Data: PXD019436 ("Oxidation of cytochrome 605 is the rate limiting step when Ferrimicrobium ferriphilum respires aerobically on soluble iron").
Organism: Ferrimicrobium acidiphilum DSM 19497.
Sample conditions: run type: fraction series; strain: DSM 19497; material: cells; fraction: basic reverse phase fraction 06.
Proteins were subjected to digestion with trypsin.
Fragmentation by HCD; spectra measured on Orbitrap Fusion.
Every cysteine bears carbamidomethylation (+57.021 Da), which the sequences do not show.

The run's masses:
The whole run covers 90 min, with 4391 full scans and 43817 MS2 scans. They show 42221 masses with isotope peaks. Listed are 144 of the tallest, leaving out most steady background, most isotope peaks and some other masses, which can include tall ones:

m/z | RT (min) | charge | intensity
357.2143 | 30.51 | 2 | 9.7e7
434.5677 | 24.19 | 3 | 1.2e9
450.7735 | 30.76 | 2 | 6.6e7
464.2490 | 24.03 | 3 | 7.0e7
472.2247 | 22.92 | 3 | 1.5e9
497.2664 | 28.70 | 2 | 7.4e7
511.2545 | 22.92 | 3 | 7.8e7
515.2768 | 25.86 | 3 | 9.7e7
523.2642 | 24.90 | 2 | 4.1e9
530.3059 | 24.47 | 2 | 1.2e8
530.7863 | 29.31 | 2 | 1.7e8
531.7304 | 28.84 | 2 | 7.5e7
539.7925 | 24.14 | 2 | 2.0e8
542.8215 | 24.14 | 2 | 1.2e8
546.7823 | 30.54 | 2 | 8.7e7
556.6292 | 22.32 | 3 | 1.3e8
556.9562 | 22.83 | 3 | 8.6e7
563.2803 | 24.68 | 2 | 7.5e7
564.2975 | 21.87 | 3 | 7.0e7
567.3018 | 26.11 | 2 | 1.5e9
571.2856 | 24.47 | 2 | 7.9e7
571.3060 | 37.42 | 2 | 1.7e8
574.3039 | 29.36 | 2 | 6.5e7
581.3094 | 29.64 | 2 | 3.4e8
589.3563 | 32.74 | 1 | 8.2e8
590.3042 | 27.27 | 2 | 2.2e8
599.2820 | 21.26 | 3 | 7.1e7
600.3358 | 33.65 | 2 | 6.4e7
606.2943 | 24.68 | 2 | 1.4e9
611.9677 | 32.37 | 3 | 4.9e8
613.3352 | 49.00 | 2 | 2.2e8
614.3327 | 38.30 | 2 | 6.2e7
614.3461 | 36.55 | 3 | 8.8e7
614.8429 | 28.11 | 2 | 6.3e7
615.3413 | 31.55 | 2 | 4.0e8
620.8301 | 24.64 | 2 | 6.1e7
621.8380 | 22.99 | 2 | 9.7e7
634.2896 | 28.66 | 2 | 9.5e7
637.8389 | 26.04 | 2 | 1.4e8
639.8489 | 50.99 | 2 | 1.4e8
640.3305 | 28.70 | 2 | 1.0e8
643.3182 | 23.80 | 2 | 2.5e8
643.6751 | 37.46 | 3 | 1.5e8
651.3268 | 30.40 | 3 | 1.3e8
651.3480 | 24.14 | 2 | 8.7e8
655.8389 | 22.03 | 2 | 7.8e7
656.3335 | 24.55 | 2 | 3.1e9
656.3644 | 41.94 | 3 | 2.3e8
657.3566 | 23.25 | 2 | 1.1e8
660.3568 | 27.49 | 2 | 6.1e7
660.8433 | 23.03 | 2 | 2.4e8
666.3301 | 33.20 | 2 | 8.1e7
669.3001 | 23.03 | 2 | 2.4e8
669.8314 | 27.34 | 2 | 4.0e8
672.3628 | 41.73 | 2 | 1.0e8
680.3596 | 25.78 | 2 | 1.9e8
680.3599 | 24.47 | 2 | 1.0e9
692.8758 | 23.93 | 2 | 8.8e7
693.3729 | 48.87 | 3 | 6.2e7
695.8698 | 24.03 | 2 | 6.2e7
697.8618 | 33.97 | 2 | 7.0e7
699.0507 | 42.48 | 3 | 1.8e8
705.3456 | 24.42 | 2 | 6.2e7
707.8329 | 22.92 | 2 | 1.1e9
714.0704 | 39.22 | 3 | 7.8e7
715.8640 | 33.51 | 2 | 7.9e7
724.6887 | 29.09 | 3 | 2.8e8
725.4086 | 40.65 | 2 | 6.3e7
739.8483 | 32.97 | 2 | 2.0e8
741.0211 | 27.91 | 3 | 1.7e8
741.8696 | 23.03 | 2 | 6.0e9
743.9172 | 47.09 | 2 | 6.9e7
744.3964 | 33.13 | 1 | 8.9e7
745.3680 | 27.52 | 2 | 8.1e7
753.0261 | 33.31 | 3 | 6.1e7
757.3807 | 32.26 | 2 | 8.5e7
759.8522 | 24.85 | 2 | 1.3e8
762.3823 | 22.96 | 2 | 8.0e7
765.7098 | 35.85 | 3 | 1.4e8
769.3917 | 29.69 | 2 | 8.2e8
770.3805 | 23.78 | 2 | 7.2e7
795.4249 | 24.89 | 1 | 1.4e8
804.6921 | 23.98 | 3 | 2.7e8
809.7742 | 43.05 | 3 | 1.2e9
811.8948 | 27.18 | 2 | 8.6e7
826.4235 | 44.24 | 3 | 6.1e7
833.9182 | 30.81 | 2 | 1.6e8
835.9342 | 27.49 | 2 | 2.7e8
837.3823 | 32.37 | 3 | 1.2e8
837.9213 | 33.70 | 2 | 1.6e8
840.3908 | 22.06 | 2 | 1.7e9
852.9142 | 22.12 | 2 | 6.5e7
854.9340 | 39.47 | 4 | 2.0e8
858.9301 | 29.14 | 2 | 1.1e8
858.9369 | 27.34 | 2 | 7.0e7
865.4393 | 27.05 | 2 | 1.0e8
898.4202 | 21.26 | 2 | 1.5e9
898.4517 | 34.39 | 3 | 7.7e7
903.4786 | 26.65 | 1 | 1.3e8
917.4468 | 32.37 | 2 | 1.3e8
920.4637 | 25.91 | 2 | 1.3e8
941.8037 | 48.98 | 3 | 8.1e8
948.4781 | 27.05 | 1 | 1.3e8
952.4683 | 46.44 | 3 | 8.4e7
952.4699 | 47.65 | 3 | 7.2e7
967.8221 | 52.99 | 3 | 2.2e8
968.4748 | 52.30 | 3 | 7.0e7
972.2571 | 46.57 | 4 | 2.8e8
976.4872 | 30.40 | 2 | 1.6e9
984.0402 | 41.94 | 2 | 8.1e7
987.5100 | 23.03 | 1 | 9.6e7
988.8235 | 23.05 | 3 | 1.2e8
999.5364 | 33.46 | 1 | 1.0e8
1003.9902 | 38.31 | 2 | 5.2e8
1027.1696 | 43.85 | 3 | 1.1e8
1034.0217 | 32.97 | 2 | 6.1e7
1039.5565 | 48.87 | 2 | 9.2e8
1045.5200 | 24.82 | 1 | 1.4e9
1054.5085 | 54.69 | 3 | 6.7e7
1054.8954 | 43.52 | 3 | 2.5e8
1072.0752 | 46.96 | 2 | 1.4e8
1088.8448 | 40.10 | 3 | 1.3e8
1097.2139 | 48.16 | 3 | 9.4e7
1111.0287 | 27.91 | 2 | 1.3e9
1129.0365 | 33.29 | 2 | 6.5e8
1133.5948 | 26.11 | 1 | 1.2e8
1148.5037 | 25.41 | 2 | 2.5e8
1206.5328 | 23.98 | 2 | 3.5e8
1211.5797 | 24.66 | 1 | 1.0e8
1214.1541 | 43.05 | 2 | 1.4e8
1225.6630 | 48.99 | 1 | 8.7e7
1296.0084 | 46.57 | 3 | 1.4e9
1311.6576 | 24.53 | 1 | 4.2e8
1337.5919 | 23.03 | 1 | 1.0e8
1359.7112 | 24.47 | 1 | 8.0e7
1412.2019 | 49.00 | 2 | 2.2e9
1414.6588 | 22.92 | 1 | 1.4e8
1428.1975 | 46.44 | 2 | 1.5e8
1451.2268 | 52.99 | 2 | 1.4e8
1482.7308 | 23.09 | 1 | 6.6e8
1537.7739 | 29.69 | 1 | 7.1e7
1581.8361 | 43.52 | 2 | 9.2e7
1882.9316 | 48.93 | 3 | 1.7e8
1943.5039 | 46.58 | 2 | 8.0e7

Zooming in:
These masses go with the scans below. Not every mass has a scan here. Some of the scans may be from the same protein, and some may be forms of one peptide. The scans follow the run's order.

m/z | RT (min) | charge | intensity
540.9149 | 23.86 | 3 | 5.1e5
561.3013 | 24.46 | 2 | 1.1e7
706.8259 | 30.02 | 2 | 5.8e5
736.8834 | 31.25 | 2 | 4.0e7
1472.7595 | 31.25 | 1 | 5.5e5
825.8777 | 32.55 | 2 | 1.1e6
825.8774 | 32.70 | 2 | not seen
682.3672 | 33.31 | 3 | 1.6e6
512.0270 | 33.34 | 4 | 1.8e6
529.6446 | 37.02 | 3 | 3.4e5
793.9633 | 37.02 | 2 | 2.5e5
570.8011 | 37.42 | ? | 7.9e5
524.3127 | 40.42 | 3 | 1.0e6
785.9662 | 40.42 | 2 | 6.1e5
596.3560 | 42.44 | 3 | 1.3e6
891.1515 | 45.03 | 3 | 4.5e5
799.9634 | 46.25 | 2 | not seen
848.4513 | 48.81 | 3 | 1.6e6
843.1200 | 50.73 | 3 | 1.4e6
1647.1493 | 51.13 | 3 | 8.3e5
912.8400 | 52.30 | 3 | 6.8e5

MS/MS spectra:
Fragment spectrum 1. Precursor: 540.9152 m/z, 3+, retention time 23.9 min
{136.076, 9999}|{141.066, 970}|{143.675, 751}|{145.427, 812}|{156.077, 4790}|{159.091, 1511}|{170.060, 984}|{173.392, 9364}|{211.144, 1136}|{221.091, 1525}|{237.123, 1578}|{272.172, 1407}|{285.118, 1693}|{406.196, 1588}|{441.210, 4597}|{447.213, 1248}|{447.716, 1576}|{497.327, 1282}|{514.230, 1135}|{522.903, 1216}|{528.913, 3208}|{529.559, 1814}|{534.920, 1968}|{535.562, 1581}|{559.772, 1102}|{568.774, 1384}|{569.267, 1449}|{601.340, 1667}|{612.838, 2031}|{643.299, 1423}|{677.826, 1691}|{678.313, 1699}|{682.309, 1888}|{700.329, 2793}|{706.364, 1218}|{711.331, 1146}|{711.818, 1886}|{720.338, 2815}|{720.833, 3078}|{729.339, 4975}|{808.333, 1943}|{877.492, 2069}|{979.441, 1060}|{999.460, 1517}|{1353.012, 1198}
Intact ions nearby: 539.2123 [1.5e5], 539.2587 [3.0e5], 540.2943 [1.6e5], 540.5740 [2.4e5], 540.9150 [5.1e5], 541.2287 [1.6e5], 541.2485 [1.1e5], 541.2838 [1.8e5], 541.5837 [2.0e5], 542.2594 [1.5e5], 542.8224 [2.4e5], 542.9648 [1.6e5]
Plausible peptides:
  YGTYHADLGTTGVQ[Deamidated]H - 0.99
Source protein: Glutamyl-tRNA(Gln) amidotransferase subunit A (gatA2, A0A0D8FT49)
Marked peaks:
{136.076, 9999} Imm-Y|{141.066, 970} unassigned|{143.675, 751} unassigned|{145.427, 812} unassigned|{156.077, 4790} y1|{159.091, 1511} unassigned|{170.060, 984} unassigned|{173.392, 9364} unassigned|{211.144, 1136} unassigned|{221.091, 1525} b2|{237.123, 1578} unassigned|{272.172, 1407} unassigned|{285.118, 1693} y2|{406.196, 1588} unassigned|{441.210, 4597} y4|{447.213, 1248} unassigned|{447.716, 1576} unassigned|{497.327, 1282} unassigned|{514.230, 1135} unassigned|{522.903, 1216} unassigned|{528.913, 3208} unassigned|{529.559, 1814} unassigned|{534.920, 1968} prec-H2O(3+)|{535.562, 1581} unassigned|{559.772, 1102} y11-H2O(2+)|{568.774, 1384} y11(2+)|{569.267, 1449} unassigned|{601.340, 1667} unassigned|{612.838, 2031} unassigned|{643.299, 1423} y6|{677.826, 1691} unassigned|{678.313, 1699} unassigned|{682.309, 1888} y7-H2O|{700.329, 2793} y7|{706.364, 1218} unassigned|{711.331, 1146} unassigned|{711.818, 1886} unassigned|{720.338, 2815} y14-H2O(2+)|{720.833, 3078} y14-NH3(2+)|{729.339, 4975} y14(2+)|{808.333, 1943} b7|{877.492, 2069} unassigned|{979.441, 1060} unassigned|{999.460, 1517} y10|{1353.012, 1198} unassigned

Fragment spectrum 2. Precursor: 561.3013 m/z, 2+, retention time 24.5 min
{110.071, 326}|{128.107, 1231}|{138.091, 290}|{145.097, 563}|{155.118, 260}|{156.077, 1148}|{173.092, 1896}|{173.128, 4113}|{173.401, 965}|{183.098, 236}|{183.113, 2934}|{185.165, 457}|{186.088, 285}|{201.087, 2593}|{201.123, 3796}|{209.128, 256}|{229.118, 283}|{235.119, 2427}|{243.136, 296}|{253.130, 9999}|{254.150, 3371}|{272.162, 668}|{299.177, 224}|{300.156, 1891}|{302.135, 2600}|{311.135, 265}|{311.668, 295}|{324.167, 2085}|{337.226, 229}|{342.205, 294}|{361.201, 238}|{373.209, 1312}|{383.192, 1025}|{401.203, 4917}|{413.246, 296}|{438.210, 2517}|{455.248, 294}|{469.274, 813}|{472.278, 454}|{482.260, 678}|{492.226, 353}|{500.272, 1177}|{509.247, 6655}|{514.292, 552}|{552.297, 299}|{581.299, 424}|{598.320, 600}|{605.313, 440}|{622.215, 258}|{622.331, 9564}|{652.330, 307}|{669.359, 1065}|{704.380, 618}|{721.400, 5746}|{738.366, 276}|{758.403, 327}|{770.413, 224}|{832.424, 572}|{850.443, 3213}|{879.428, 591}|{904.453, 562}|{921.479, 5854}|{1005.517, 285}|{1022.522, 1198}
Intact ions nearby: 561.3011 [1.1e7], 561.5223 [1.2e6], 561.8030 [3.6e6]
Plausible peptides:
  VTAEVIANAPH - 0.99
Source protein: D-3-phosphoglycerate dehydrogenase (serA, A0A0D8FW32)
Marked peaks:
{110.071, 326} Imm-H|{128.107, 1231} unassigned|{138.091, 290} unassigned|{145.097, 563} TA-CO internal|{155.118, 260} unassigned|{156.077, 1148} y1|{173.092, 1896} TA internal|{173.128, 4113} a2|{173.401, 965} unassigned|{183.098, 236} unassigned|{183.113, 2934} b2-H2O|{185.165, 457} unassigned|{186.088, 285} AN internal|{201.087, 2593} AE internal|{201.123, 3796} b2|{209.128, 256} unassigned|{229.118, 283} EV internal|{235.119, 2427} y2-H2O|{243.136, 296} unassigned|{253.130, 9999} y2|{254.150, 3371} b3-H2O|{272.162, 668} b3|{299.177, 224} unassigned|{300.156, 1891} AEV internal|{302.135, 2600} TAE internal|{311.135, 265} unassigned|{311.668, 295} y6(2+)|{324.167, 2085} y3|{337.226, 229} unassigned|{342.205, 294} EVI internal|{361.201, 238} y7(2+)|{373.209, 1312} a4|{383.192, 1025} b4-H2O|{401.203, 4917} b4|{413.246, 296} unassigned|{438.210, 2517} y4|{455.248, 294} unassigned|{469.274, 813} unassigned|{472.278, 454} a5|{482.260, 678} b5-H2O|{492.226, 353} unassigned|{500.272, 1177} b5|{509.247, 6655} y5|{514.292, 552} unassigned|{552.297, 299} prec-H2O(2+)|{581.299, 424} unassigned|{598.320, 600} unassigned|{605.313, 440} unassigned|{622.215, 258} unassigned|{622.331, 9564} y6|{652.330, 307} unassigned|{669.359, 1065} unassigned|{704.380, 618} y7-NH3|{721.400, 5746} y7|{738.366, 276} unassigned|{758.403, 327} unassigned|{770.413, 224} unassigned|{832.424, 572} y8-H2O|{850.443, 3213} y8|{879.428, 591} unassigned|{904.453, 562} y9-NH3|{921.479, 5854} y9|{1005.517, 285} unassigned|{1022.522, 1198} y10

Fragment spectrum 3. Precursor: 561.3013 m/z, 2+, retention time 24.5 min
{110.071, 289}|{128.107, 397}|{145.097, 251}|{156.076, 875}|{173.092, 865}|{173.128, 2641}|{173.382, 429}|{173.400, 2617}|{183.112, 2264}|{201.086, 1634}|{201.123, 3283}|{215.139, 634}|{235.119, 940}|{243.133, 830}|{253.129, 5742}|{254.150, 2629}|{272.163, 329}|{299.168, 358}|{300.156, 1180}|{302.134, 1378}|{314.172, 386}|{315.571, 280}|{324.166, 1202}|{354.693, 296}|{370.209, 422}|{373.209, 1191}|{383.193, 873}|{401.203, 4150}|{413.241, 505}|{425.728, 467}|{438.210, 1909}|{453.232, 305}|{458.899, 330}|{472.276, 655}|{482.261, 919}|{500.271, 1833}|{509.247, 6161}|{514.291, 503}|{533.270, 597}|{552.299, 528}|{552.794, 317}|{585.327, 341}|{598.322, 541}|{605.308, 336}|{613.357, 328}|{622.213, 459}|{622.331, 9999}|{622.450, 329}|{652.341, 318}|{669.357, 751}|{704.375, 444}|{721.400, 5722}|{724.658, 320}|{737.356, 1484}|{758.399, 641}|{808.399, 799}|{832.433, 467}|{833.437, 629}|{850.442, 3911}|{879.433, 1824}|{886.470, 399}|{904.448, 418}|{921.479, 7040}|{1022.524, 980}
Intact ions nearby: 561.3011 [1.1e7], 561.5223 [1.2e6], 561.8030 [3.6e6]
The same precursor as scan 2 and at about the same time. Recurring here: that scan's y3, y4, y5, y6, y7, y8, y9 and y10.
Plausible peptides:
  VTAEVIANAPH - 0.99
Source protein: D-3-phosphoglycerate dehydrogenase (serA, A0A0D8FW32)
Marked peaks:
{110.071, 289} Imm-H|{128.107, 397} unassigned|{145.097, 251} TA-CO internal|{156.076, 875} y1|{173.092, 865} TA internal|{173.128, 2641} a2|{173.382, 429} unassigned|{173.400, 2617} unassigned|{183.112, 2264} b2-H2O|{201.086, 1634} AE internal|{201.123, 3283} b2|{215.139, 634} unassigned|{235.119, 940} y2-H2O|{243.133, 830} unassigned|{253.129, 5742} y2|{254.150, 2629} b3-H2O|{272.163, 329} b3|{299.168, 358} unassigned|{300.156, 1180} AEV internal|{302.134, 1378} TAE internal|{314.172, 386} unassigned|{315.571, 280} unassigned|{324.166, 1202} y3|{354.693, 296} unassigned|{370.209, 422} IANA internal|{373.209, 1191} a4|{383.193, 873} b4-H2O|{401.203, 4150} b4|{413.241, 505} AEVI internal|{425.728, 467} y8(2+)|{438.210, 1909} y4|{453.232, 305} unassigned|{458.899, 330} unassigned|{472.276, 655} a5|{482.261, 919} b5-H2O|{500.271, 1833} b5|{509.247, 6161} y5|{514.291, 503} unassigned|{533.270, 597} unassigned|{552.299, 528} prec-H2O(2+)|{552.794, 317} prec-NH3(2+)|{585.327, 341} unassigned|{598.322, 541} unassigned|{605.308, 336} y6-NH3|{613.357, 328} b6|{622.213, 459} unassigned|{622.331, 9999} y6|{622.450, 329} unassigned|{652.341, 318} unassigned|{669.357, 751} unassigned|{704.375, 444} y7-NH3|{721.400, 5722} y7|{724.658, 320} unassigned|{737.356, 1484} unassigned|{758.399, 641} unassigned|{808.399, 799} unassigned|{832.433, 467} y8-H2O|{833.437, 629} unassigned|{850.442, 3911} y8|{879.433, 1824} unassigned|{886.470, 399} unassigned|{904.448, 418} y9-NH3|{921.479, 7040} y9|{1022.524, 980} y10

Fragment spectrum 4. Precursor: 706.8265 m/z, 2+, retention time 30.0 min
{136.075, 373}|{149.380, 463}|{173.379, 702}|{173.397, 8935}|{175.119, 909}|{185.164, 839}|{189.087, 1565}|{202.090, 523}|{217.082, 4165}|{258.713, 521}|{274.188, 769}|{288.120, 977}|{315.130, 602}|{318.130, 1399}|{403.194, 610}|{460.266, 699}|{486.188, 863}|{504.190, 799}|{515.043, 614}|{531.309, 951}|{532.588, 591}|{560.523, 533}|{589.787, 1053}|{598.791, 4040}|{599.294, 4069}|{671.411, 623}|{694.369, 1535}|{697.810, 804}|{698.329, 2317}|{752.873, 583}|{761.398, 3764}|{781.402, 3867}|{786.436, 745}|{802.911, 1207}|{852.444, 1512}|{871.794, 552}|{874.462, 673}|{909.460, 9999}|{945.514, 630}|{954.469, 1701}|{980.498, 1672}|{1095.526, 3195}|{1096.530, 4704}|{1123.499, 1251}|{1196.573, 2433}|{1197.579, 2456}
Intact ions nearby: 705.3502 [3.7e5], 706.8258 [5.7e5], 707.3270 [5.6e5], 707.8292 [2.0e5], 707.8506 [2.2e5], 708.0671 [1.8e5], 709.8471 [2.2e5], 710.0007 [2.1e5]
Plausible peptides:
  SETN[Deamidated]AGASYAWVR - 0.99
Source protein: Putrescine importer PuuP (puuP4, A0A0D8FRC7)
Marked peaks:
{136.075, 373} Imm-Y|{149.380, 463} unassigned|{173.379, 702} unassigned|{173.397, 8935} unassigned|{175.119, 909} y1|{185.164, 839} unassigned|{189.087, 1565} a2|{202.090, 523} unassigned|{217.082, 4165} b2|{258.713, 521} unassigned|{274.188, 769} y2|{288.120, 977} TN[Deamidated]A internal|{315.130, 602} N[Deamidated]AGA internal|{318.130, 1399} b3|{403.194, 610} unassigned|{460.266, 699} y3|{486.188, 863} b5-H2O|{504.190, 799} b5|{515.043, 614} unassigned|{531.309, 951} y4|{532.588, 591} unassigned|{560.523, 533} unassigned|{589.787, 1053} y11-H2O(2+)|{598.791, 4040} y11(2+)|{599.294, 4069} y11(2+) M+1|{671.411, 623} unassigned|{694.369, 1535} y5|{697.810, 804} unassigned|{698.329, 2317} unassigned|{752.873, 583} unassigned|{761.398, 3764} unassigned|{781.402, 3867} y6|{786.436, 745} unassigned|{802.911, 1207} unassigned|{852.444, 1512} y7|{871.794, 552} unassigned|{874.462, 673} unassigned|{909.460, 9999} y8|{945.514, 630} unassigned|{954.469, 1701} unassigned|{980.498, 1672} y9|{1095.526, 3195} y10|{1096.530, 4704} unassigned|{1123.499, 1251} unassigned|{1196.573, 2433} y11|{1197.579, 2456} y11 M+1

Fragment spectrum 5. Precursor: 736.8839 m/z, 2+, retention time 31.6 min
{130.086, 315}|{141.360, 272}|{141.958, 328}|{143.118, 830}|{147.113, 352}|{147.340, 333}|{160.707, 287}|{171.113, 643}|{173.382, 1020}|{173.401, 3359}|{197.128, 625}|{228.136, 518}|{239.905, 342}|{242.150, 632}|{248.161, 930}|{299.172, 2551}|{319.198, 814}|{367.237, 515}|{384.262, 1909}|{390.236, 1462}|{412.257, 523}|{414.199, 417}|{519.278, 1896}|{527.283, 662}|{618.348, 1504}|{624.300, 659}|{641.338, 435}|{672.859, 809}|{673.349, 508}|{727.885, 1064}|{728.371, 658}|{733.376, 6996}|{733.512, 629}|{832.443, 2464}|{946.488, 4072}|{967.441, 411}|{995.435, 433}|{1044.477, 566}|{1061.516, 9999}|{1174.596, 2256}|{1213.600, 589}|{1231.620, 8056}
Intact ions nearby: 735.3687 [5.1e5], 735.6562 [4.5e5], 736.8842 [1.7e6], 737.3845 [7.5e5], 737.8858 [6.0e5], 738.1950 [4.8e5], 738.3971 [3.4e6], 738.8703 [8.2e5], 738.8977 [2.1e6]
Plausible peptides:
  AGIGLDNVDVEAATK - 0.99
Source protein: D-3-phosphoglycerate dehydrogenase (serA, A0A0D8FW32)
Marked peaks:
{130.086, 315} y1-NH3|{141.360, 272} unassigned|{141.958, 328} unassigned|{143.118, 830} GI-CO internal|{147.113, 352} y1|{147.340, 333} unassigned|{160.707, 287} unassigned|{171.113, 643} GI internal|{173.382, 1020} unassigned|{173.401, 3359} unassigned|{197.128, 625} unassigned|{228.136, 518} GIG internal|{239.905, 342} unassigned|{242.150, 632} b3|{248.161, 930} y2|{299.172, 2551} b4|{319.198, 814} y3|{367.237, 515} unassigned|{384.262, 1909} a5|{390.236, 1462} y4|{412.257, 523} b5|{414.199, 417} unassigned|{519.278, 1896} y5|{527.283, 662} b6|{618.348, 1504} y6|{624.300, 659} b7-NH3|{641.338, 435} unassigned|{672.859, 809} y13(2+)|{673.349, 508} unassigned|{727.885, 1064} prec-H2O(2+)|{728.371, 658} prec-NH3(2+)|{733.376, 6996} y7|{733.512, 629} unassigned|{832.443, 2464} y8|{946.488, 4072} y9|{967.441, 411} unassigned|{995.435, 433} unassigned|{1044.477, 566} unassigned|{1061.516, 9999} y10|{1174.596, 2256} y11|{1213.600, 589} y12-H2O|{1231.620, 8056} y12

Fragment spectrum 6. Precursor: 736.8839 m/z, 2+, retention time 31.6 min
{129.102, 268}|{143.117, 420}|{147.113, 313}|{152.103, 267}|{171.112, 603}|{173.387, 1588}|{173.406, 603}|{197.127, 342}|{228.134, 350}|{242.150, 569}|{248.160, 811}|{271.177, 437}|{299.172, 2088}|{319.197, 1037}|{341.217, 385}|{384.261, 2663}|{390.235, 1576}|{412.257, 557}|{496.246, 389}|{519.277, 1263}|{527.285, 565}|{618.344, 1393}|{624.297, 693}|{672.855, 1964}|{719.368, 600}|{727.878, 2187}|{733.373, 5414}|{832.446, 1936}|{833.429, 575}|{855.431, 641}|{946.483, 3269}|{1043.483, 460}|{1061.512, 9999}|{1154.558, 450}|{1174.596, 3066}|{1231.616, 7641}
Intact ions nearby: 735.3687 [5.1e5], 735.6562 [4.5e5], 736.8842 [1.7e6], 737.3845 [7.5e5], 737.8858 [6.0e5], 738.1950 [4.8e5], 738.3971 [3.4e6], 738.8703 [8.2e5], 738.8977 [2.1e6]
Same precursor as scan 5 and at about the same time. The peaks in common include scan 5's y6, y7, y8, y9, y10, y11, y12 and y13(2+).
Plausible peptides:
  AGIGLDNVDVEAATK - 0.99
Source protein: D-3-phosphoglycerate dehydrogenase (serA, A0A0D8FW32)
Marked peaks:
{129.102, 268} y1-H2O|{143.117, 420} GI-CO internal|{147.113, 313} y1|{152.103, 267} unassigned|{171.112, 603} GI internal|{173.387, 1588} unassigned|{173.406, 603} unassigned|{197.127, 342} unassigned|{228.134, 350} GIG internal|{242.150, 569} b3|{248.160, 811} y2|{271.177, 437} a4|{299.172, 2088} b4|{319.197, 1037} y3|{341.217, 385} GIGL internal|{384.261, 2663} a5|{390.235, 1576} y4|{412.257, 557} b5|{496.246, 389} unassigned|{519.277, 1263} y5|{527.285, 565} b6|{618.344, 1393} y6|{624.297, 693} b7-NH3|{672.855, 1964} y13(2+)|{719.368, 600} unassigned|{727.878, 2187} prec-H2O(2+)|{733.373, 5414} y7|{832.446, 1936} y8|{833.429, 575} unassigned|{855.431, 641} b9|{946.483, 3269} y9|{1043.483, 460} unassigned|{1061.512, 9999} y10|{1154.558, 450} b12|{1174.596, 3066} y11|{1231.616, 7641} y12

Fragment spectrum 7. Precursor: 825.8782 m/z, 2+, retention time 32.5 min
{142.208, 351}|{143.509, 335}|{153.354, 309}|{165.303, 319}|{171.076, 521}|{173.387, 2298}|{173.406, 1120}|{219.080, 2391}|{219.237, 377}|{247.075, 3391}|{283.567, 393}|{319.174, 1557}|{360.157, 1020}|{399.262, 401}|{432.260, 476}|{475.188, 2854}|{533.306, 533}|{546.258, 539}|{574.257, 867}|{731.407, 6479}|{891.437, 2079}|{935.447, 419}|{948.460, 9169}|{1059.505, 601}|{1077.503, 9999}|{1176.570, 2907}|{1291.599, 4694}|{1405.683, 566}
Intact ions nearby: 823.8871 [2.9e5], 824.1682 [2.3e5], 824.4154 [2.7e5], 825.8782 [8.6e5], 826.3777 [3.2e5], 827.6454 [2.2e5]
Plausible peptides:
  DMLDVEGCPTTLGSR - 0.99
Source protein: Glutamyl-tRNA(Gln) amidotransferase subunit A (gatA2, A0A0D8FT49)
Marked peaks:
{142.208, 351} unassigned|{143.509, 335} unassigned|{153.354, 309} unassigned|{165.303, 319} unassigned|{171.076, 521} unassigned|{173.387, 2298} unassigned|{173.406, 1120} unassigned|{219.080, 2391} a2|{219.237, 377} unassigned|{247.075, 3391} b2|{283.567, 393} unassigned|{319.174, 1557} y3|{360.157, 1020} b3|{399.262, 401} unassigned|{432.260, 476} y4|{475.188, 2854} b4|{533.306, 533} y5|{546.258, 539} a5|{574.257, 867} b5|{731.407, 6479} y7|{891.437, 2079} y8|{935.447, 419} unassigned|{948.460, 9169} y9|{1059.505, 601} unassigned|{1077.503, 9999} y10|{1176.570, 2907} y11|{1291.599, 4694} y12|{1405.683, 566} unassigned

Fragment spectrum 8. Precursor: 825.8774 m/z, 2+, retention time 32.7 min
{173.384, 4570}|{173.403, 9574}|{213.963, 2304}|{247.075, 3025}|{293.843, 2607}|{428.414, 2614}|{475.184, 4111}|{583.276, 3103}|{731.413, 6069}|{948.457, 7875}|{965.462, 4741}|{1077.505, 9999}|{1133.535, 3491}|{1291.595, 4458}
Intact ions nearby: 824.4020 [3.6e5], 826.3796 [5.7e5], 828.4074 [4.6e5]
The same precursor as scan 7 and at about the same time. Shared peaks include that scan's b2, b4, y7, y9, y10 and y12.
Plausible peptides:
  DMLDVEGCPTTLGSR - 0.90
Source protein: Glutamyl-tRNA(Gln) amidotransferase subunit A (gatA2, A0A0D8FT49)
Marked peaks:
{173.384, 4570} unassigned|{173.403, 9574} unassigned|{213.963, 2304} unassigned|{247.075, 3025} b2|{293.843, 2607} unassigned|{428.414, 2614} unassigned|{475.184, 4111} b4|{583.276, 3103} unassigned|{731.413, 6069} y7|{948.457, 7875} y9|{965.462, 4741} unassigned|{1077.505, 9999} y10|{1133.535, 3491} unassigned|{1291.595, 4458} y12

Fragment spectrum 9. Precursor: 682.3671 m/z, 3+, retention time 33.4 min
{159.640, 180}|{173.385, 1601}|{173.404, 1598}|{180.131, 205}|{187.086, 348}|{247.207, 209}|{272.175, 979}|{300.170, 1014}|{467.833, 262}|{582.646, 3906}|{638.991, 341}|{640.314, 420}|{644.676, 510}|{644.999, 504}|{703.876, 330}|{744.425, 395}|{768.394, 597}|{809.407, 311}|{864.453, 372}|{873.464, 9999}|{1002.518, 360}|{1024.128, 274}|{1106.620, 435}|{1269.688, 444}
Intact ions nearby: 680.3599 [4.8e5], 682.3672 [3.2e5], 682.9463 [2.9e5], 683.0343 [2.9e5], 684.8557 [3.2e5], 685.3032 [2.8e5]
Plausible peptides:
  LWPIEHYFSKPQVSVSK - 0.90
Source protein: Uncharacterized protein (FEAC_14840, A0A0D8FWP8)
Marked peaks:
{159.640, 180} unassigned|{173.385, 1601} unassigned|{173.404, 1598} unassigned|{180.131, 205} unassigned|{187.086, 348} unassigned|{247.207, 209} unassigned|{272.175, 979} a2|{300.170, 1014} b2|{467.833, 262} unassigned|{582.646, 3906} y15(3+)|{638.991, 341} unassigned|{640.314, 420} unassigned|{644.676, 510} y16(3+)|{644.999, 504} unassigned|{703.876, 330} y12(2+)|{744.425, 395} y7|{768.394, 597} y13(2+)|{809.407, 311} unassigned|{864.453, 372} y15-H2O(2+)|{873.464, 9999} y15(2+)|{1002.518, 360} unassigned|{1024.128, 274} unassigned|{1106.620, 435} y10|{1269.688, 444} y11

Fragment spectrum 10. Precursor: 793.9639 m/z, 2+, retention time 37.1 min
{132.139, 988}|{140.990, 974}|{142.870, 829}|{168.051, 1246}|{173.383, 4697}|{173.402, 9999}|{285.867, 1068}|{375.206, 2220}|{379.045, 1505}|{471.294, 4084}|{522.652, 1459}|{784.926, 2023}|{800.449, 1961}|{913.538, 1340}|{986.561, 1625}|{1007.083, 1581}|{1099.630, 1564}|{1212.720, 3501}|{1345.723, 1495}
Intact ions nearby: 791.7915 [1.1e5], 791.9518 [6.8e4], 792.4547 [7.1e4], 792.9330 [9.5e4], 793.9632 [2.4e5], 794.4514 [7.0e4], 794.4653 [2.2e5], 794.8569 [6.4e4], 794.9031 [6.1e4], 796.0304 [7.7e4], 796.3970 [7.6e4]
Plausible peptides:
  M[Oxidation]KVLSVLESLPGIGK - 0.90
Source protein: Integration host factor-like helix-two turn-helix domain-containing protein (FEAC_19520, A0A0D8FVS0)
Marked peaks:
{132.139, 988} unassigned|{140.990, 974} unassigned|{142.870, 829} unassigned|{168.051, 1246} unassigned|{173.383, 4697} unassigned|{173.402, 9999} unassigned|{285.867, 1068} unassigned|{375.206, 2220} b3|{379.045, 1505} unassigned|{471.294, 4084} y5|{522.652, 1459} unassigned|{784.926, 2023} unassigned|{800.449, 1961} y8|{913.538, 1340} y9|{986.561, 1625} unassigned|{1007.083, 1581} unassigned|{1099.630, 1564} y11|{1212.720, 3501} y12|{1345.723, 1495} unassigned

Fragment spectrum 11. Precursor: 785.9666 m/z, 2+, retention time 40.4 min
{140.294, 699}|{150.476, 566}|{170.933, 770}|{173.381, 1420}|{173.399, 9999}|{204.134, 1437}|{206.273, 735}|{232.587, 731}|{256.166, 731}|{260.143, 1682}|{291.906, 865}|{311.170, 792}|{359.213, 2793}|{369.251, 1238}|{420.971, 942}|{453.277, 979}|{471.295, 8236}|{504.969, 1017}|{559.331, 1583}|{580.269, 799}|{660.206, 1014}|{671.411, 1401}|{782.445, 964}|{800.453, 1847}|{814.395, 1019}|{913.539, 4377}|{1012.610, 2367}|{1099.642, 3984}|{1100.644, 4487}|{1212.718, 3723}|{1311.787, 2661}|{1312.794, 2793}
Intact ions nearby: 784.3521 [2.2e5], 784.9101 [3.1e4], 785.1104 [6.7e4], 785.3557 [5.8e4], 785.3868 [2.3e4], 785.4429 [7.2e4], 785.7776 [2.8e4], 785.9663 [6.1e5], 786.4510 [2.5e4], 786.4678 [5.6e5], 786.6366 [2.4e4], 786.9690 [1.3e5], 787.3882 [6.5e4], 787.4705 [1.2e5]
Compared with scan 10, this peptide measures about 15.99 Da lighter. Shared peaks include that scan's y5, y8, y9, y11 and y12. Moved by the same mass: that scan's b3 to 359.21.
Plausible peptides:
  MKVLSVLESLPGIGK - 0.99
Source protein: Integration host factor-like helix-two turn-helix domain-containing protein (FEAC_19520, A0A0D8FVS0)
Marked peaks:
{140.294, 699} unassigned|{150.476, 566} unassigned|{170.933, 770} unassigned|{173.381, 1420} unassigned|{173.399, 9999} unassigned|{204.134, 1437} y2|{206.273, 735} unassigned|{232.587, 731} unassigned|{256.166, 731} unassigned|{260.143, 1682} b2|{291.906, 865} unassigned|{311.170, 792} unassigned|{359.213, 2793} b3|{369.251, 1238} unassigned|{420.971, 942} unassigned|{453.277, 979} unassigned|{471.295, 8236} y5|{504.969, 1017} unassigned|{559.331, 1583} b5|{580.269, 799} unassigned|{660.206, 1014} unassigned|{671.411, 1401} y7|{782.445, 964} y8-H2O|{800.453, 1847} y8|{814.395, 1019} unassigned|{913.539, 4377} y9|{1012.610, 2367} y10|{1099.642, 3984} y11|{1100.644, 4487} b10|{1212.718, 3723} y12|{1311.787, 2661} y13|{1312.794, 2793} y13 M+1

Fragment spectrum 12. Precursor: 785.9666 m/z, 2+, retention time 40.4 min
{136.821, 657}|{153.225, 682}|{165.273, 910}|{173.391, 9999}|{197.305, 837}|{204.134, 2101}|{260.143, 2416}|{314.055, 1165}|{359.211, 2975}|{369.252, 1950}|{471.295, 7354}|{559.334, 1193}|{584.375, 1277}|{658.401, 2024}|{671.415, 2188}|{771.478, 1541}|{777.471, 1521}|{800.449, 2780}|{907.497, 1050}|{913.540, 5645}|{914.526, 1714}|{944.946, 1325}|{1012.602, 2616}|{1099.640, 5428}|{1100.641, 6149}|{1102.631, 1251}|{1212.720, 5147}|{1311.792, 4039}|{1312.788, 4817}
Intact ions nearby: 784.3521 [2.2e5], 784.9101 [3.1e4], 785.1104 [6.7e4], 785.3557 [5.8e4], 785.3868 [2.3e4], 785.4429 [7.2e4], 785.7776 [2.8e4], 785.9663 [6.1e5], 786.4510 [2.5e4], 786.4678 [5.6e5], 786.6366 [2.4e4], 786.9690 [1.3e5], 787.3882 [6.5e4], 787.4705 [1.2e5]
The same precursor as scan 11 and at about the same time. Shared peaks include scan 11's y5, y7, y8, y9, y10, y11, y12 and y13.
Plausible peptides:
  MKVLSVLESLPGIGK - 0.99
Source protein: Integration host factor-like helix-two turn-helix domain-containing protein (FEAC_19520, A0A0D8FVS0)
Marked peaks:
{136.821, 657} unassigned|{153.225, 682} unassigned|{165.273, 910} unassigned|{173.391, 9999} unassigned|{197.305, 837} unassigned|{204.134, 2101} y2|{260.143, 2416} b2|{314.055, 1165} unassigned|{359.211, 2975} b3|{369.252, 1950} unassigned|{471.295, 7354} y5|{559.334, 1193} b5|{584.375, 1277} y6|{658.401, 2024} b6|{671.415, 2188} y7|{771.478, 1541} b7|{777.471, 1521} unassigned|{800.449, 2780} y8|{907.497, 1050} unassigned|{913.540, 5645} y9|{914.526, 1714} unassigned|{944.946, 1325} unassigned|{1012.602, 2616} y10|{1099.640, 5428} y11|{1100.641, 6149} b10|{1102.631, 1251} unassigned|{1212.720, 5147} y12|{1311.792, 4039} y13|{1312.788, 4817} y13 M+1

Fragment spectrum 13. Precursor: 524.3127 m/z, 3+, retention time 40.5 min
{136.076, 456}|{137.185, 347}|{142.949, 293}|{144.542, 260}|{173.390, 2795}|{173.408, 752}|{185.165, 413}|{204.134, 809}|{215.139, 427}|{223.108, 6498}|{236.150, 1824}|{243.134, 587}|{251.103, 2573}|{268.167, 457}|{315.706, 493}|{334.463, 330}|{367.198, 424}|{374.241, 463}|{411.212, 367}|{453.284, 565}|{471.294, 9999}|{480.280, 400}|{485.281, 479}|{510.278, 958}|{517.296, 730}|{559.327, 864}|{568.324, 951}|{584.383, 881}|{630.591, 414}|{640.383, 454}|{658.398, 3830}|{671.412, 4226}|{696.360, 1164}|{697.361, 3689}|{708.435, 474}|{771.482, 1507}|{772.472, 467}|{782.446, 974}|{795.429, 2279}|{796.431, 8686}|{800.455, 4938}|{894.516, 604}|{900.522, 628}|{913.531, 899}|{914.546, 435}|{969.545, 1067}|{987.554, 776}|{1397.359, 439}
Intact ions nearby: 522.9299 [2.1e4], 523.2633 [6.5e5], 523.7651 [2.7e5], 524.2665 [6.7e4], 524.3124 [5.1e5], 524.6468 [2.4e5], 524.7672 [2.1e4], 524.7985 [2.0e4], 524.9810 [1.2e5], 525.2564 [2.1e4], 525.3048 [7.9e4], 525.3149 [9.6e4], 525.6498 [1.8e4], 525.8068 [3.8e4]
Same neutral mass as scan 11, in a different charge state and at about the same time. Shared peaks include that scan's b5, y2, y5, y7, y8 and y9.
Plausible peptides:
  MKVLSVLESLPGIGK - 0.99
Source protein: Integration host factor-like helix-two turn-helix domain-containing protein (FEAC_19520, A0A0D8FVS0)
Marked peaks:
{136.076, 456} unassigned|{137.185, 347} unassigned|{142.949, 293} unassigned|{144.542, 260} unassigned|{173.390, 2795} unassigned|{173.408, 752} unassigned|{185.165, 413} unassigned|{204.134, 809} y2|{215.139, 427} LE-CO internal|{223.108, 6498} unassigned|{236.150, 1824} y5(2+)|{243.134, 587} LE internal|{251.103, 2573} unassigned|{268.167, 457} LPG internal|{315.706, 493} unassigned|{334.463, 330} unassigned|{367.198, 424} unassigned|{374.241, 463} y4|{411.212, 367} unassigned|{453.284, 565} unassigned|{471.294, 9999} y5|{480.280, 400} unassigned|{485.281, 479} b9-H2O(2+)|{510.278, 958} unassigned|{517.296, 730} unassigned|{559.327, 864} b5|{568.324, 951} unassigned|{584.383, 881} y6|{630.591, 414} unassigned|{640.383, 454} b6-H2O|{658.398, 3830} b6|{671.412, 4226} y7|{696.360, 1164} unassigned|{697.361, 3689} unassigned|{708.435, 474} unassigned|{771.482, 1507} b7|{772.472, 467} unassigned|{782.446, 974} y8-H2O|{795.429, 2279} unassigned|{796.431, 8686} unassigned|{800.455, 4938} y8|{894.516, 604} unassigned|{900.522, 628} b8|{913.531, 899} y9|{914.546, 435} unassigned|{969.545, 1067} b9-H2O|{987.554, 776} b9|{1397.359, 439} unassigned
Probably mixed in: SYVESIGYK, 2+, precursor 523.26. Ions: b2 251.10, y3 367.20, y4 480.28, y6 696.36, y7 795.43

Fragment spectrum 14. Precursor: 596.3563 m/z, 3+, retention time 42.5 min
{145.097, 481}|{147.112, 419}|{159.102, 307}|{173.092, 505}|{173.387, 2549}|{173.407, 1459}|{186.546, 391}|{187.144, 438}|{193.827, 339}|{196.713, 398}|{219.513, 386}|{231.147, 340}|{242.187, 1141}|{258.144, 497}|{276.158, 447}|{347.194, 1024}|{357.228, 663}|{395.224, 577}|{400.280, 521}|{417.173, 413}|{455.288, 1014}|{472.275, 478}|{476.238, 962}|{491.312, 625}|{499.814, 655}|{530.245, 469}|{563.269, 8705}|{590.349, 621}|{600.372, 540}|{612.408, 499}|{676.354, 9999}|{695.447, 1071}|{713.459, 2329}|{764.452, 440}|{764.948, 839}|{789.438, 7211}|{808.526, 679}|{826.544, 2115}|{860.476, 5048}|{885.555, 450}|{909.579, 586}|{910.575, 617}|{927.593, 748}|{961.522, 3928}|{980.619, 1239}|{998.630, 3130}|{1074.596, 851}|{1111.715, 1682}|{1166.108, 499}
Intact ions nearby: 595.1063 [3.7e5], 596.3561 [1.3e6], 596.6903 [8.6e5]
Plausible peptides:
  LKLGSLTLTALLSEAEK - 0.99
Source protein: Integration host factor-like helix-two turn-helix domain-containing protein (FEAC_19520, A0A0D8FVS0)
Marked peaks:
{145.097, 481} TA-CO internal|{147.112, 419} y1|{159.102, 307} unassigned|{173.092, 505} TA internal|{173.387, 2549} unassigned|{173.407, 1459} unassigned|{186.546, 391} unassigned|{187.144, 438} unassigned|{193.827, 339} unassigned|{196.713, 398} unassigned|{219.513, 386} unassigned|{231.147, 340} unassigned|{242.187, 1141} b2|{258.144, 497} y2-H2O|{276.158, 447} y2|{347.194, 1024} y3|{357.228, 663} b7(2+)|{395.224, 577} y7(2+)|{400.280, 521} unassigned|{417.173, 413} unassigned|{455.288, 1014} b9-H2O(2+)|{472.275, 478} unassigned|{476.238, 962} y4|{491.312, 625} unassigned|{499.814, 655} b10(2+)|{530.245, 469} unassigned|{563.269, 8705} y5|{590.349, 621} prec-H2O(3+)|{600.372, 540} unassigned|{612.408, 499} b6|{676.354, 9999} y6|{695.447, 1071} b7-H2O|{713.459, 2329} b7|{764.452, 440} unassigned|{764.948, 839} unassigned|{789.438, 7211} y7|{808.526, 679} b8-H2O|{826.544, 2115} b8|{860.476, 5048} y8|{885.555, 450} unassigned|{909.579, 586} b9-H2O|{910.575, 617} b9-NH3|{927.593, 748} b9|{961.522, 3928} y9|{980.619, 1239} b10-H2O|{998.630, 3130} b10|{1074.596, 851} y10|{1111.715, 1682} b11|{1166.108, 499} unassigned

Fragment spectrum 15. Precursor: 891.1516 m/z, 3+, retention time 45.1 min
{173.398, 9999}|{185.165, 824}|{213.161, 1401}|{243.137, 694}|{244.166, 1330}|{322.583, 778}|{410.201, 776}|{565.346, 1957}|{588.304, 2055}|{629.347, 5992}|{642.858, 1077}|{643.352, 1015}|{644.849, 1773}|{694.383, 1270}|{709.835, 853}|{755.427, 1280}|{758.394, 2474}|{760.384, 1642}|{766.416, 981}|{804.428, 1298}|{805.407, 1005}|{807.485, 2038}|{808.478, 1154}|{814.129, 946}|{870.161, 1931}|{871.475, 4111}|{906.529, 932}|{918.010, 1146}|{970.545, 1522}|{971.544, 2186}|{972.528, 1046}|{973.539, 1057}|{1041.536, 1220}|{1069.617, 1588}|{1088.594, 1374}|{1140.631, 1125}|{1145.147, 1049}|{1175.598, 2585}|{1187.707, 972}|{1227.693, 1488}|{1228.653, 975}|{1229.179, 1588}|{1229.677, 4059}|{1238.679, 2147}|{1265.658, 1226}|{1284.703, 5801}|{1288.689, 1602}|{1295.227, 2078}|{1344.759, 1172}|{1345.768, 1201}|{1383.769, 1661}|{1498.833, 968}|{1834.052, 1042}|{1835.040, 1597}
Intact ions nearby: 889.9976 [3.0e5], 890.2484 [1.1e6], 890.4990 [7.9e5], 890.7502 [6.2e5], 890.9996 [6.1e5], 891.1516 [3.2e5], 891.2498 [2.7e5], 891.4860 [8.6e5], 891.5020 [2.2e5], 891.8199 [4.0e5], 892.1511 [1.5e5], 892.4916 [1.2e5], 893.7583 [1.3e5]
Plausible peptides:
  KM[Oxidation]GVELTSLAELVGSADFVTIHLPK - 0.90
Source protein: D-3-phosphoglycerate dehydrogenase (serA, A0A0D8FW32)
Marked peaks:
{173.398, 9999} unassigned|{185.165, 824} unassigned|{213.161, 1401} unassigned|{243.137, 694} unassigned|{244.166, 1330} y2|{322.583, 778} unassigned|{410.201, 776} unassigned|{565.346, 1957} unassigned|{588.304, 2055} b11(2+)|{629.347, 5992} unassigned|{642.858, 1077} y12(2+)|{643.352, 1015} unassigned|{644.849, 1773} b12(2+)|{694.383, 1270} b13(2+)|{709.835, 853} unassigned|{755.427, 1280} unassigned|{758.394, 2474} b7-NH3|{760.384, 1642} unassigned|{766.416, 981} b15(2+)|{804.428, 1298} y15-H2O(2+)|{805.407, 1005} unassigned|{807.485, 2038} unassigned|{808.478, 1154} unassigned|{814.129, 946} unassigned|{870.161, 1931} unassigned|{871.475, 4111} unassigned|{906.529, 932} unassigned|{918.010, 1146} unassigned|{970.545, 1522} unassigned|{971.544, 2186} unassigned|{972.528, 1046} unassigned|{973.539, 1057} unassigned|{1041.536, 1220} unassigned|{1069.617, 1588} y9|{1088.594, 1374} unassigned|{1140.631, 1125} y10|{1145.147, 1049} unassigned|{1175.598, 2585} b11|{1187.707, 972} unassigned|{1227.693, 1488} y11|{1228.653, 975} unassigned|{1229.179, 1588} unassigned|{1229.677, 4059} unassigned|{1238.679, 2147} unassigned|{1265.658, 1226} unassigned|{1284.703, 5801} y12|{1288.689, 1602} b12|{1295.227, 2078} unassigned|{1344.759, 1172} unassigned|{1345.768, 1201} unassigned|{1383.769, 1661} y13|{1498.833, 968} unassigned|{1834.052, 1042} unassigned|{1835.040, 1597} unassigned

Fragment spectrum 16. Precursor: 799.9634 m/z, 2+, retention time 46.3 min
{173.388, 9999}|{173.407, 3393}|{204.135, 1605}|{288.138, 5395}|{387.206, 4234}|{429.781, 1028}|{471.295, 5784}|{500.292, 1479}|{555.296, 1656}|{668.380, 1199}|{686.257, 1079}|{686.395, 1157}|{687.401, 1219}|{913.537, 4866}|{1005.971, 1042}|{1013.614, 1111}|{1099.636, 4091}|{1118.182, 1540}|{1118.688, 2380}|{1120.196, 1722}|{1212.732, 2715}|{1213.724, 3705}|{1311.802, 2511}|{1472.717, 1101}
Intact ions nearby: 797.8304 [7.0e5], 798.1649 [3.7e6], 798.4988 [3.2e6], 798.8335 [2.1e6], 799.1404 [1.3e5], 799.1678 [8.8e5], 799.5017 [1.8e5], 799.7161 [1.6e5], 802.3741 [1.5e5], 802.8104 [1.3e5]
Plausible peptides:
  [Formyl]-MKVLSVLESLPGIGK - 0.40
Source protein: Integration host factor-like helix-two turn-helix domain-containing protein (FEAC_19520, A0A0D8FVS0), if the peptide is right
Marked peaks:
{173.388, 9999} unassigned|{173.407, 3393} unassigned|{204.135, 1605} y2|{288.138, 5395} b2|{387.206, 4234} b3|{429.781, 1028} unassigned|{471.295, 5784} y5|{500.292, 1479} b4|{555.296, 1656} unassigned|{668.380, 1199} b6-H2O|{686.257, 1079} unassigned|{686.395, 1157} b6|{687.401, 1219} unassigned|{913.537, 4866} y9|{1005.971, 1042} unassigned|{1013.614, 1111} unassigned|{1099.636, 4091} y11|{1118.182, 1540} unassigned|{1118.688, 2380} unassigned|{1120.196, 1722} unassigned|{1212.732, 2715} y12|{1213.724, 3705} y12 M+1|{1311.802, 2511} y13|{1472.717, 1101} unassigned

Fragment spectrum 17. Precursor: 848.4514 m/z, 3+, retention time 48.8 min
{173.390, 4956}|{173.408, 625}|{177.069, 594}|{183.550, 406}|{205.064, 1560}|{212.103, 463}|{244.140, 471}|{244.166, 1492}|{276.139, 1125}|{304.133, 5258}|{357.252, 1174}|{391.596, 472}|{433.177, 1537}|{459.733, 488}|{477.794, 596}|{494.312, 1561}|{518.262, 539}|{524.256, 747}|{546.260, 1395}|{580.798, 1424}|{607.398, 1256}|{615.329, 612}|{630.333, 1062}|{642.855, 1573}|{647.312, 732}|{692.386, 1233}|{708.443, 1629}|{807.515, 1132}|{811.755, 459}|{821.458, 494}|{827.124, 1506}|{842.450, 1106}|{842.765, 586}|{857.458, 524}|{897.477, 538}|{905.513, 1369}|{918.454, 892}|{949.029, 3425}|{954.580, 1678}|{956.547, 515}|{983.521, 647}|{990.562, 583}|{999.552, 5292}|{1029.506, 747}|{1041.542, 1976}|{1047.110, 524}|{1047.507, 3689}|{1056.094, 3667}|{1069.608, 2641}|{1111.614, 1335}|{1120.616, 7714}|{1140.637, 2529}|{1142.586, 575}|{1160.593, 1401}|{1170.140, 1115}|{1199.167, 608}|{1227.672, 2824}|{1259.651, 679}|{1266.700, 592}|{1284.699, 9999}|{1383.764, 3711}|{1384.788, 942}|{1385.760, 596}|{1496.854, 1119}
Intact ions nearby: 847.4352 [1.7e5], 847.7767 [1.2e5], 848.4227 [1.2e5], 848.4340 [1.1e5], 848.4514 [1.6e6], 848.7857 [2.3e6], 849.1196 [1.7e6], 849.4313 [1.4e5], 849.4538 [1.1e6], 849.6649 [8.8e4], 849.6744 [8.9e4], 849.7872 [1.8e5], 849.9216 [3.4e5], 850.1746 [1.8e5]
Against scan 15, this peptide measures about 128.10 Da lighter. The peaks in common include scan 15's y2, y9, y10, y11, y12, y12(2+) and y13. Shifted by that mass: that scan's b11 to 1047.51 (b10 here), b12 to 1160.59 (b11 here).
Plausible peptides:
  M[Oxidation]GVELTSLAELVGSADFVTIHLPK - 0.99
Source protein: D-3-phosphoglycerate dehydrogenase (serA, A0A0D8FW32)
Marked peaks:
{173.390, 4956} unassigned|{173.408, 625} unassigned|{177.069, 594} a2|{183.550, 406} unassigned|{205.064, 1560} b2|{212.103, 463} unassigned|{244.140, 471} unassigned|{244.166, 1492} y2|{276.139, 1125} a3|{304.133, 5258} b3|{357.252, 1174} y3|{391.596, 472} unassigned|{433.177, 1537} b4|{459.733, 488} unassigned|{477.794, 596} y8(2+)|{494.312, 1561} y4|{518.262, 539} unassigned|{524.256, 747} unassigned|{546.260, 1395} b5|{580.798, 1424} unassigned|{607.398, 1256} y5|{615.329, 612} unassigned|{630.333, 1062} unassigned|{642.855, 1573} y12(2+)|{647.312, 732} b6|{692.386, 1233} y13(2+)|{708.443, 1629} y6|{807.515, 1132} y7|{811.755, 459} unassigned|{821.458, 494} unassigned|{827.124, 1506} prec-CH4SO(3+)|{842.450, 1106} prec-H2O(3+)|{842.765, 586} unassigned|{857.458, 524} unassigned|{897.477, 538} unassigned|{905.513, 1369} y17(2+)|{918.454, 892} b9|{949.029, 3425} y18(2+)|{954.580, 1678} y8|{956.547, 515} unassigned|{983.521, 647} unassigned|{990.562, 583} unassigned|{999.552, 5292} y19(2+)|{1029.506, 747} b10-H2O|{1041.542, 1976} unassigned|{1047.110, 524} unassigned|{1047.507, 3689} b10|{1056.094, 3667} y20(2+)|{1069.608, 2641} y9|{1111.614, 1335} y21-H2O(2+)|{1120.616, 7714} y21(2+)|{1140.637, 2529} y10|{1142.586, 575} b11-H2O|{1160.593, 1401} b11|{1170.140, 1115} y22(2+)|{1199.167, 608} unassigned|{1227.672, 2824} y11|{1259.651, 679} b12|{1266.700, 592} y12-H2O|{1284.699, 9999} y12|{1383.764, 3711} y13|{1384.788, 942} unassigned|{1385.760, 596} unassigned|{1496.854, 1119} y14

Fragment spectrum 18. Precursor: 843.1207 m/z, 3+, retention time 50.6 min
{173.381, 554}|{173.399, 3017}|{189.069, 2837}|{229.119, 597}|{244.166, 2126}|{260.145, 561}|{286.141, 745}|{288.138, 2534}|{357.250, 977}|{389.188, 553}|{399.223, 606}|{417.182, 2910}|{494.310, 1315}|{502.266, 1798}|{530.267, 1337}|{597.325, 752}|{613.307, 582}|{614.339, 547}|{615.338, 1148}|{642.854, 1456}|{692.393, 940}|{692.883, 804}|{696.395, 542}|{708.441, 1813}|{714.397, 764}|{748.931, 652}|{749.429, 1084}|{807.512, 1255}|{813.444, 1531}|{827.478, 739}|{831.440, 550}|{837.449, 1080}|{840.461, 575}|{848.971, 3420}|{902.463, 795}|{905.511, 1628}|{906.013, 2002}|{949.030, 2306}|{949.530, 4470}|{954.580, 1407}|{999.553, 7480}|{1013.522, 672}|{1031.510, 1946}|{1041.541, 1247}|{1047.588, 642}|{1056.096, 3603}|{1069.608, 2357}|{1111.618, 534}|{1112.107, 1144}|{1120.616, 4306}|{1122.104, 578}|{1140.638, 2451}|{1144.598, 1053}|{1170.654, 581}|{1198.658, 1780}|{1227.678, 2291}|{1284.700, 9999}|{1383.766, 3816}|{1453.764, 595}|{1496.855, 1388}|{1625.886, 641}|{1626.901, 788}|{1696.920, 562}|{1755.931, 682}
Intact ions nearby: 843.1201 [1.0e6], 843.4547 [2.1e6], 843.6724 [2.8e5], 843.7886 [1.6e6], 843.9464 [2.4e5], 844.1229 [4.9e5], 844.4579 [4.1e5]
Against scan 17, the neutral mass is about 15.99 Da lighter. Recurring here: scan 17's y13, y13(2+), y14, y17(2+), y18(2+), y19(2+), y20(2+) and y21(2+). Shifted by that mass: that scan's b2 to 189.07, b3 to 288.14, b4 to 417.18, b5 to 530.27, b9 to 902.46.
Plausible peptides:
  MGVELTSLAELVGSADFVTIHLPK - 0.99
Source protein: D-3-phosphoglycerate dehydrogenase (serA, A0A0D8FW32)
Marked peaks:
{173.381, 554} unassigned|{173.399, 3017} unassigned|{189.069, 2837} b2|{229.119, 597} VE internal|{244.166, 2126} y2|{260.145, 561} a3|{286.141, 745} GVE internal|{288.138, 2534} b3|{357.250, 977} y3|{389.188, 553} a4|{399.223, 606} GVEL internal|{417.182, 2910} b4|{494.310, 1315} y4|{502.266, 1798} unassigned|{530.267, 1337} b5|{597.325, 752} unassigned|{613.307, 582} b6-H2O|{614.339, 547} y11(2+)|{615.338, 1148} unassigned|{642.854, 1456} y12(2+)|{692.393, 940} y13(2+)|{692.883, 804} unassigned|{696.395, 542} unassigned|{708.441, 1813} y6|{714.397, 764} unassigned|{748.931, 652} y14(2+)|{749.429, 1084} y14(2+) M+1|{807.512, 1255} y7|{813.444, 1531} y15(2+)|{827.478, 739} unassigned|{831.440, 550} b8|{837.449, 1080} prec-NH3(3+)|{840.461, 575} y16-NH3(2+)|{848.971, 3420} y16(2+)|{902.463, 795} b9|{905.511, 1628} y17(2+)|{906.013, 2002} y17(2+) M+1|{949.030, 2306} y18(2+)|{949.530, 4470} y18(2+) M+1|{954.580, 1407} y8|{999.553, 7480} y19(2+)|{1013.522, 672} unassigned|{1031.510, 1946} b10|{1041.541, 1247} unassigned|{1047.588, 642} y20-NH3(2+)|{1056.096, 3603} y20(2+)|{1069.608, 2357} y9|{1111.618, 534} y21-H2O(2+)|{1112.107, 1144} y21-NH3(2+)|{1120.616, 4306} y21(2+)|{1122.104, 578} unassigned|{1140.638, 2451} y10|{1144.598, 1053} b11|{1170.654, 581} unassigned|{1198.658, 1780} y23(2+)|{1227.678, 2291} y11|{1284.700, 9999} y12|{1383.766, 3816} y13|{1453.764, 595} unassigned|{1496.855, 1388} y14|{1625.886, 641} y15|{1626.901, 788} y15 M+1|{1696.920, 562} y16|{1755.931, 682} unassigned

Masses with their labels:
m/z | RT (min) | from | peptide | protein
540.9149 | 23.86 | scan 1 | YGTYHADLGTTGVQ[Deamidated]H | gatA2
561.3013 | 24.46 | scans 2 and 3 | VTAEVIANAPH | serA
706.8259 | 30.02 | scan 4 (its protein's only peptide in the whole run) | SETN[Deamidated]AGASYAWVR | puuP4 (rests on one peptide)
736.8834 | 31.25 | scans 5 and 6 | AGIGLDNVDVEAATK | serA
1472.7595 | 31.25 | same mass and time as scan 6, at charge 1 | AGIGLDNVDVEAATK | serA
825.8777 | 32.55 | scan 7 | DMLDVEGCPTTLGSR | gatA2
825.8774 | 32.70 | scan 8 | DMLDVEGCPTTLGSR | gatA2
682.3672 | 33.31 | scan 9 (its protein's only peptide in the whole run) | LWPIEHYFSKPQVSVSK | Uncharacterized protein (A0A0D8FWP8) (rests on one peptide)
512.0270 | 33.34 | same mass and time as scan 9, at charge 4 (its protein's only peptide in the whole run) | LWPIEHYFSKPQVSVSK | Uncharacterized protein (A0A0D8FWP8) (rests on one peptide)
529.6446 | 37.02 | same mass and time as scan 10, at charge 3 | M[Oxidation]KVLSVLESLPGIGK | Integration host factor-like helix-two turn-helix domain-containing protein (A0A0D8FVS0)
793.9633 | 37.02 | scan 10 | M[Oxidation]KVLSVLESLPGIGK | Integration host factor-like helix-two turn-helix domain-containing protein (A0A0D8FVS0)
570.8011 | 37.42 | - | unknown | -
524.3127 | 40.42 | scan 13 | MKVLSVLESLPGIGK | Integration host factor-like helix-two turn-helix domain-containing protein (A0A0D8FVS0)
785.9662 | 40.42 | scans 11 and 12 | MKVLSVLESLPGIGK | Integration host factor-like helix-two turn-helix domain-containing protein (A0A0D8FVS0)
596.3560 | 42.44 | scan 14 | LKLGSLTLTALLSEAEK | Integration host factor-like helix-two turn-helix domain-containing protein (A0A0D8FVS0)
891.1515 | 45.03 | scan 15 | KM[Oxidation]GVELTSLAELVGSADFVTIHLPK | serA
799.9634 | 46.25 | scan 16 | [Formyl]-MKVLSVLESLPGIGK (only a guess) | Integration host factor-like helix-two turn-helix domain-containing protein (A0A0D8FVS0), if the peptide is right
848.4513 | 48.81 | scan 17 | M[Oxidation]GVELTSLAELVGSADFVTIHLPK | serA
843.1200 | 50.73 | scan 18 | MGVELTSLAELVGSADFVTIHLPK | serA
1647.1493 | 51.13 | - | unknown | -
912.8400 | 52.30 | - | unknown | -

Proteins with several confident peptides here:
- Scans 1, 7 and 8: 2 peptides of Glutamyl-tRNA(Gln) amidotransferase subunit A (gatA2, A0A0D8FT49). These scans cover residues 24-38 and 376-390 of its 390 residues.
- Scans 2, 3, 5, 6, 15, 17 and 18: 4 peptides of D-3-phosphoglycerate dehydrogenase (serA, A0A0D8FW32). These scans cover residues 54-64, 71-85 and 180-204 of its 527 residues.
- Scans 10, 11, 12, 13 and 14: 2 peptides of Integration host factor-like helix-two turn-helix domain-containing protein (FEAC_19520, A0A0D8FVS0). These scans cover residues 33-49 and 56-70 of its 106 residues. Scan 16 may belong here too.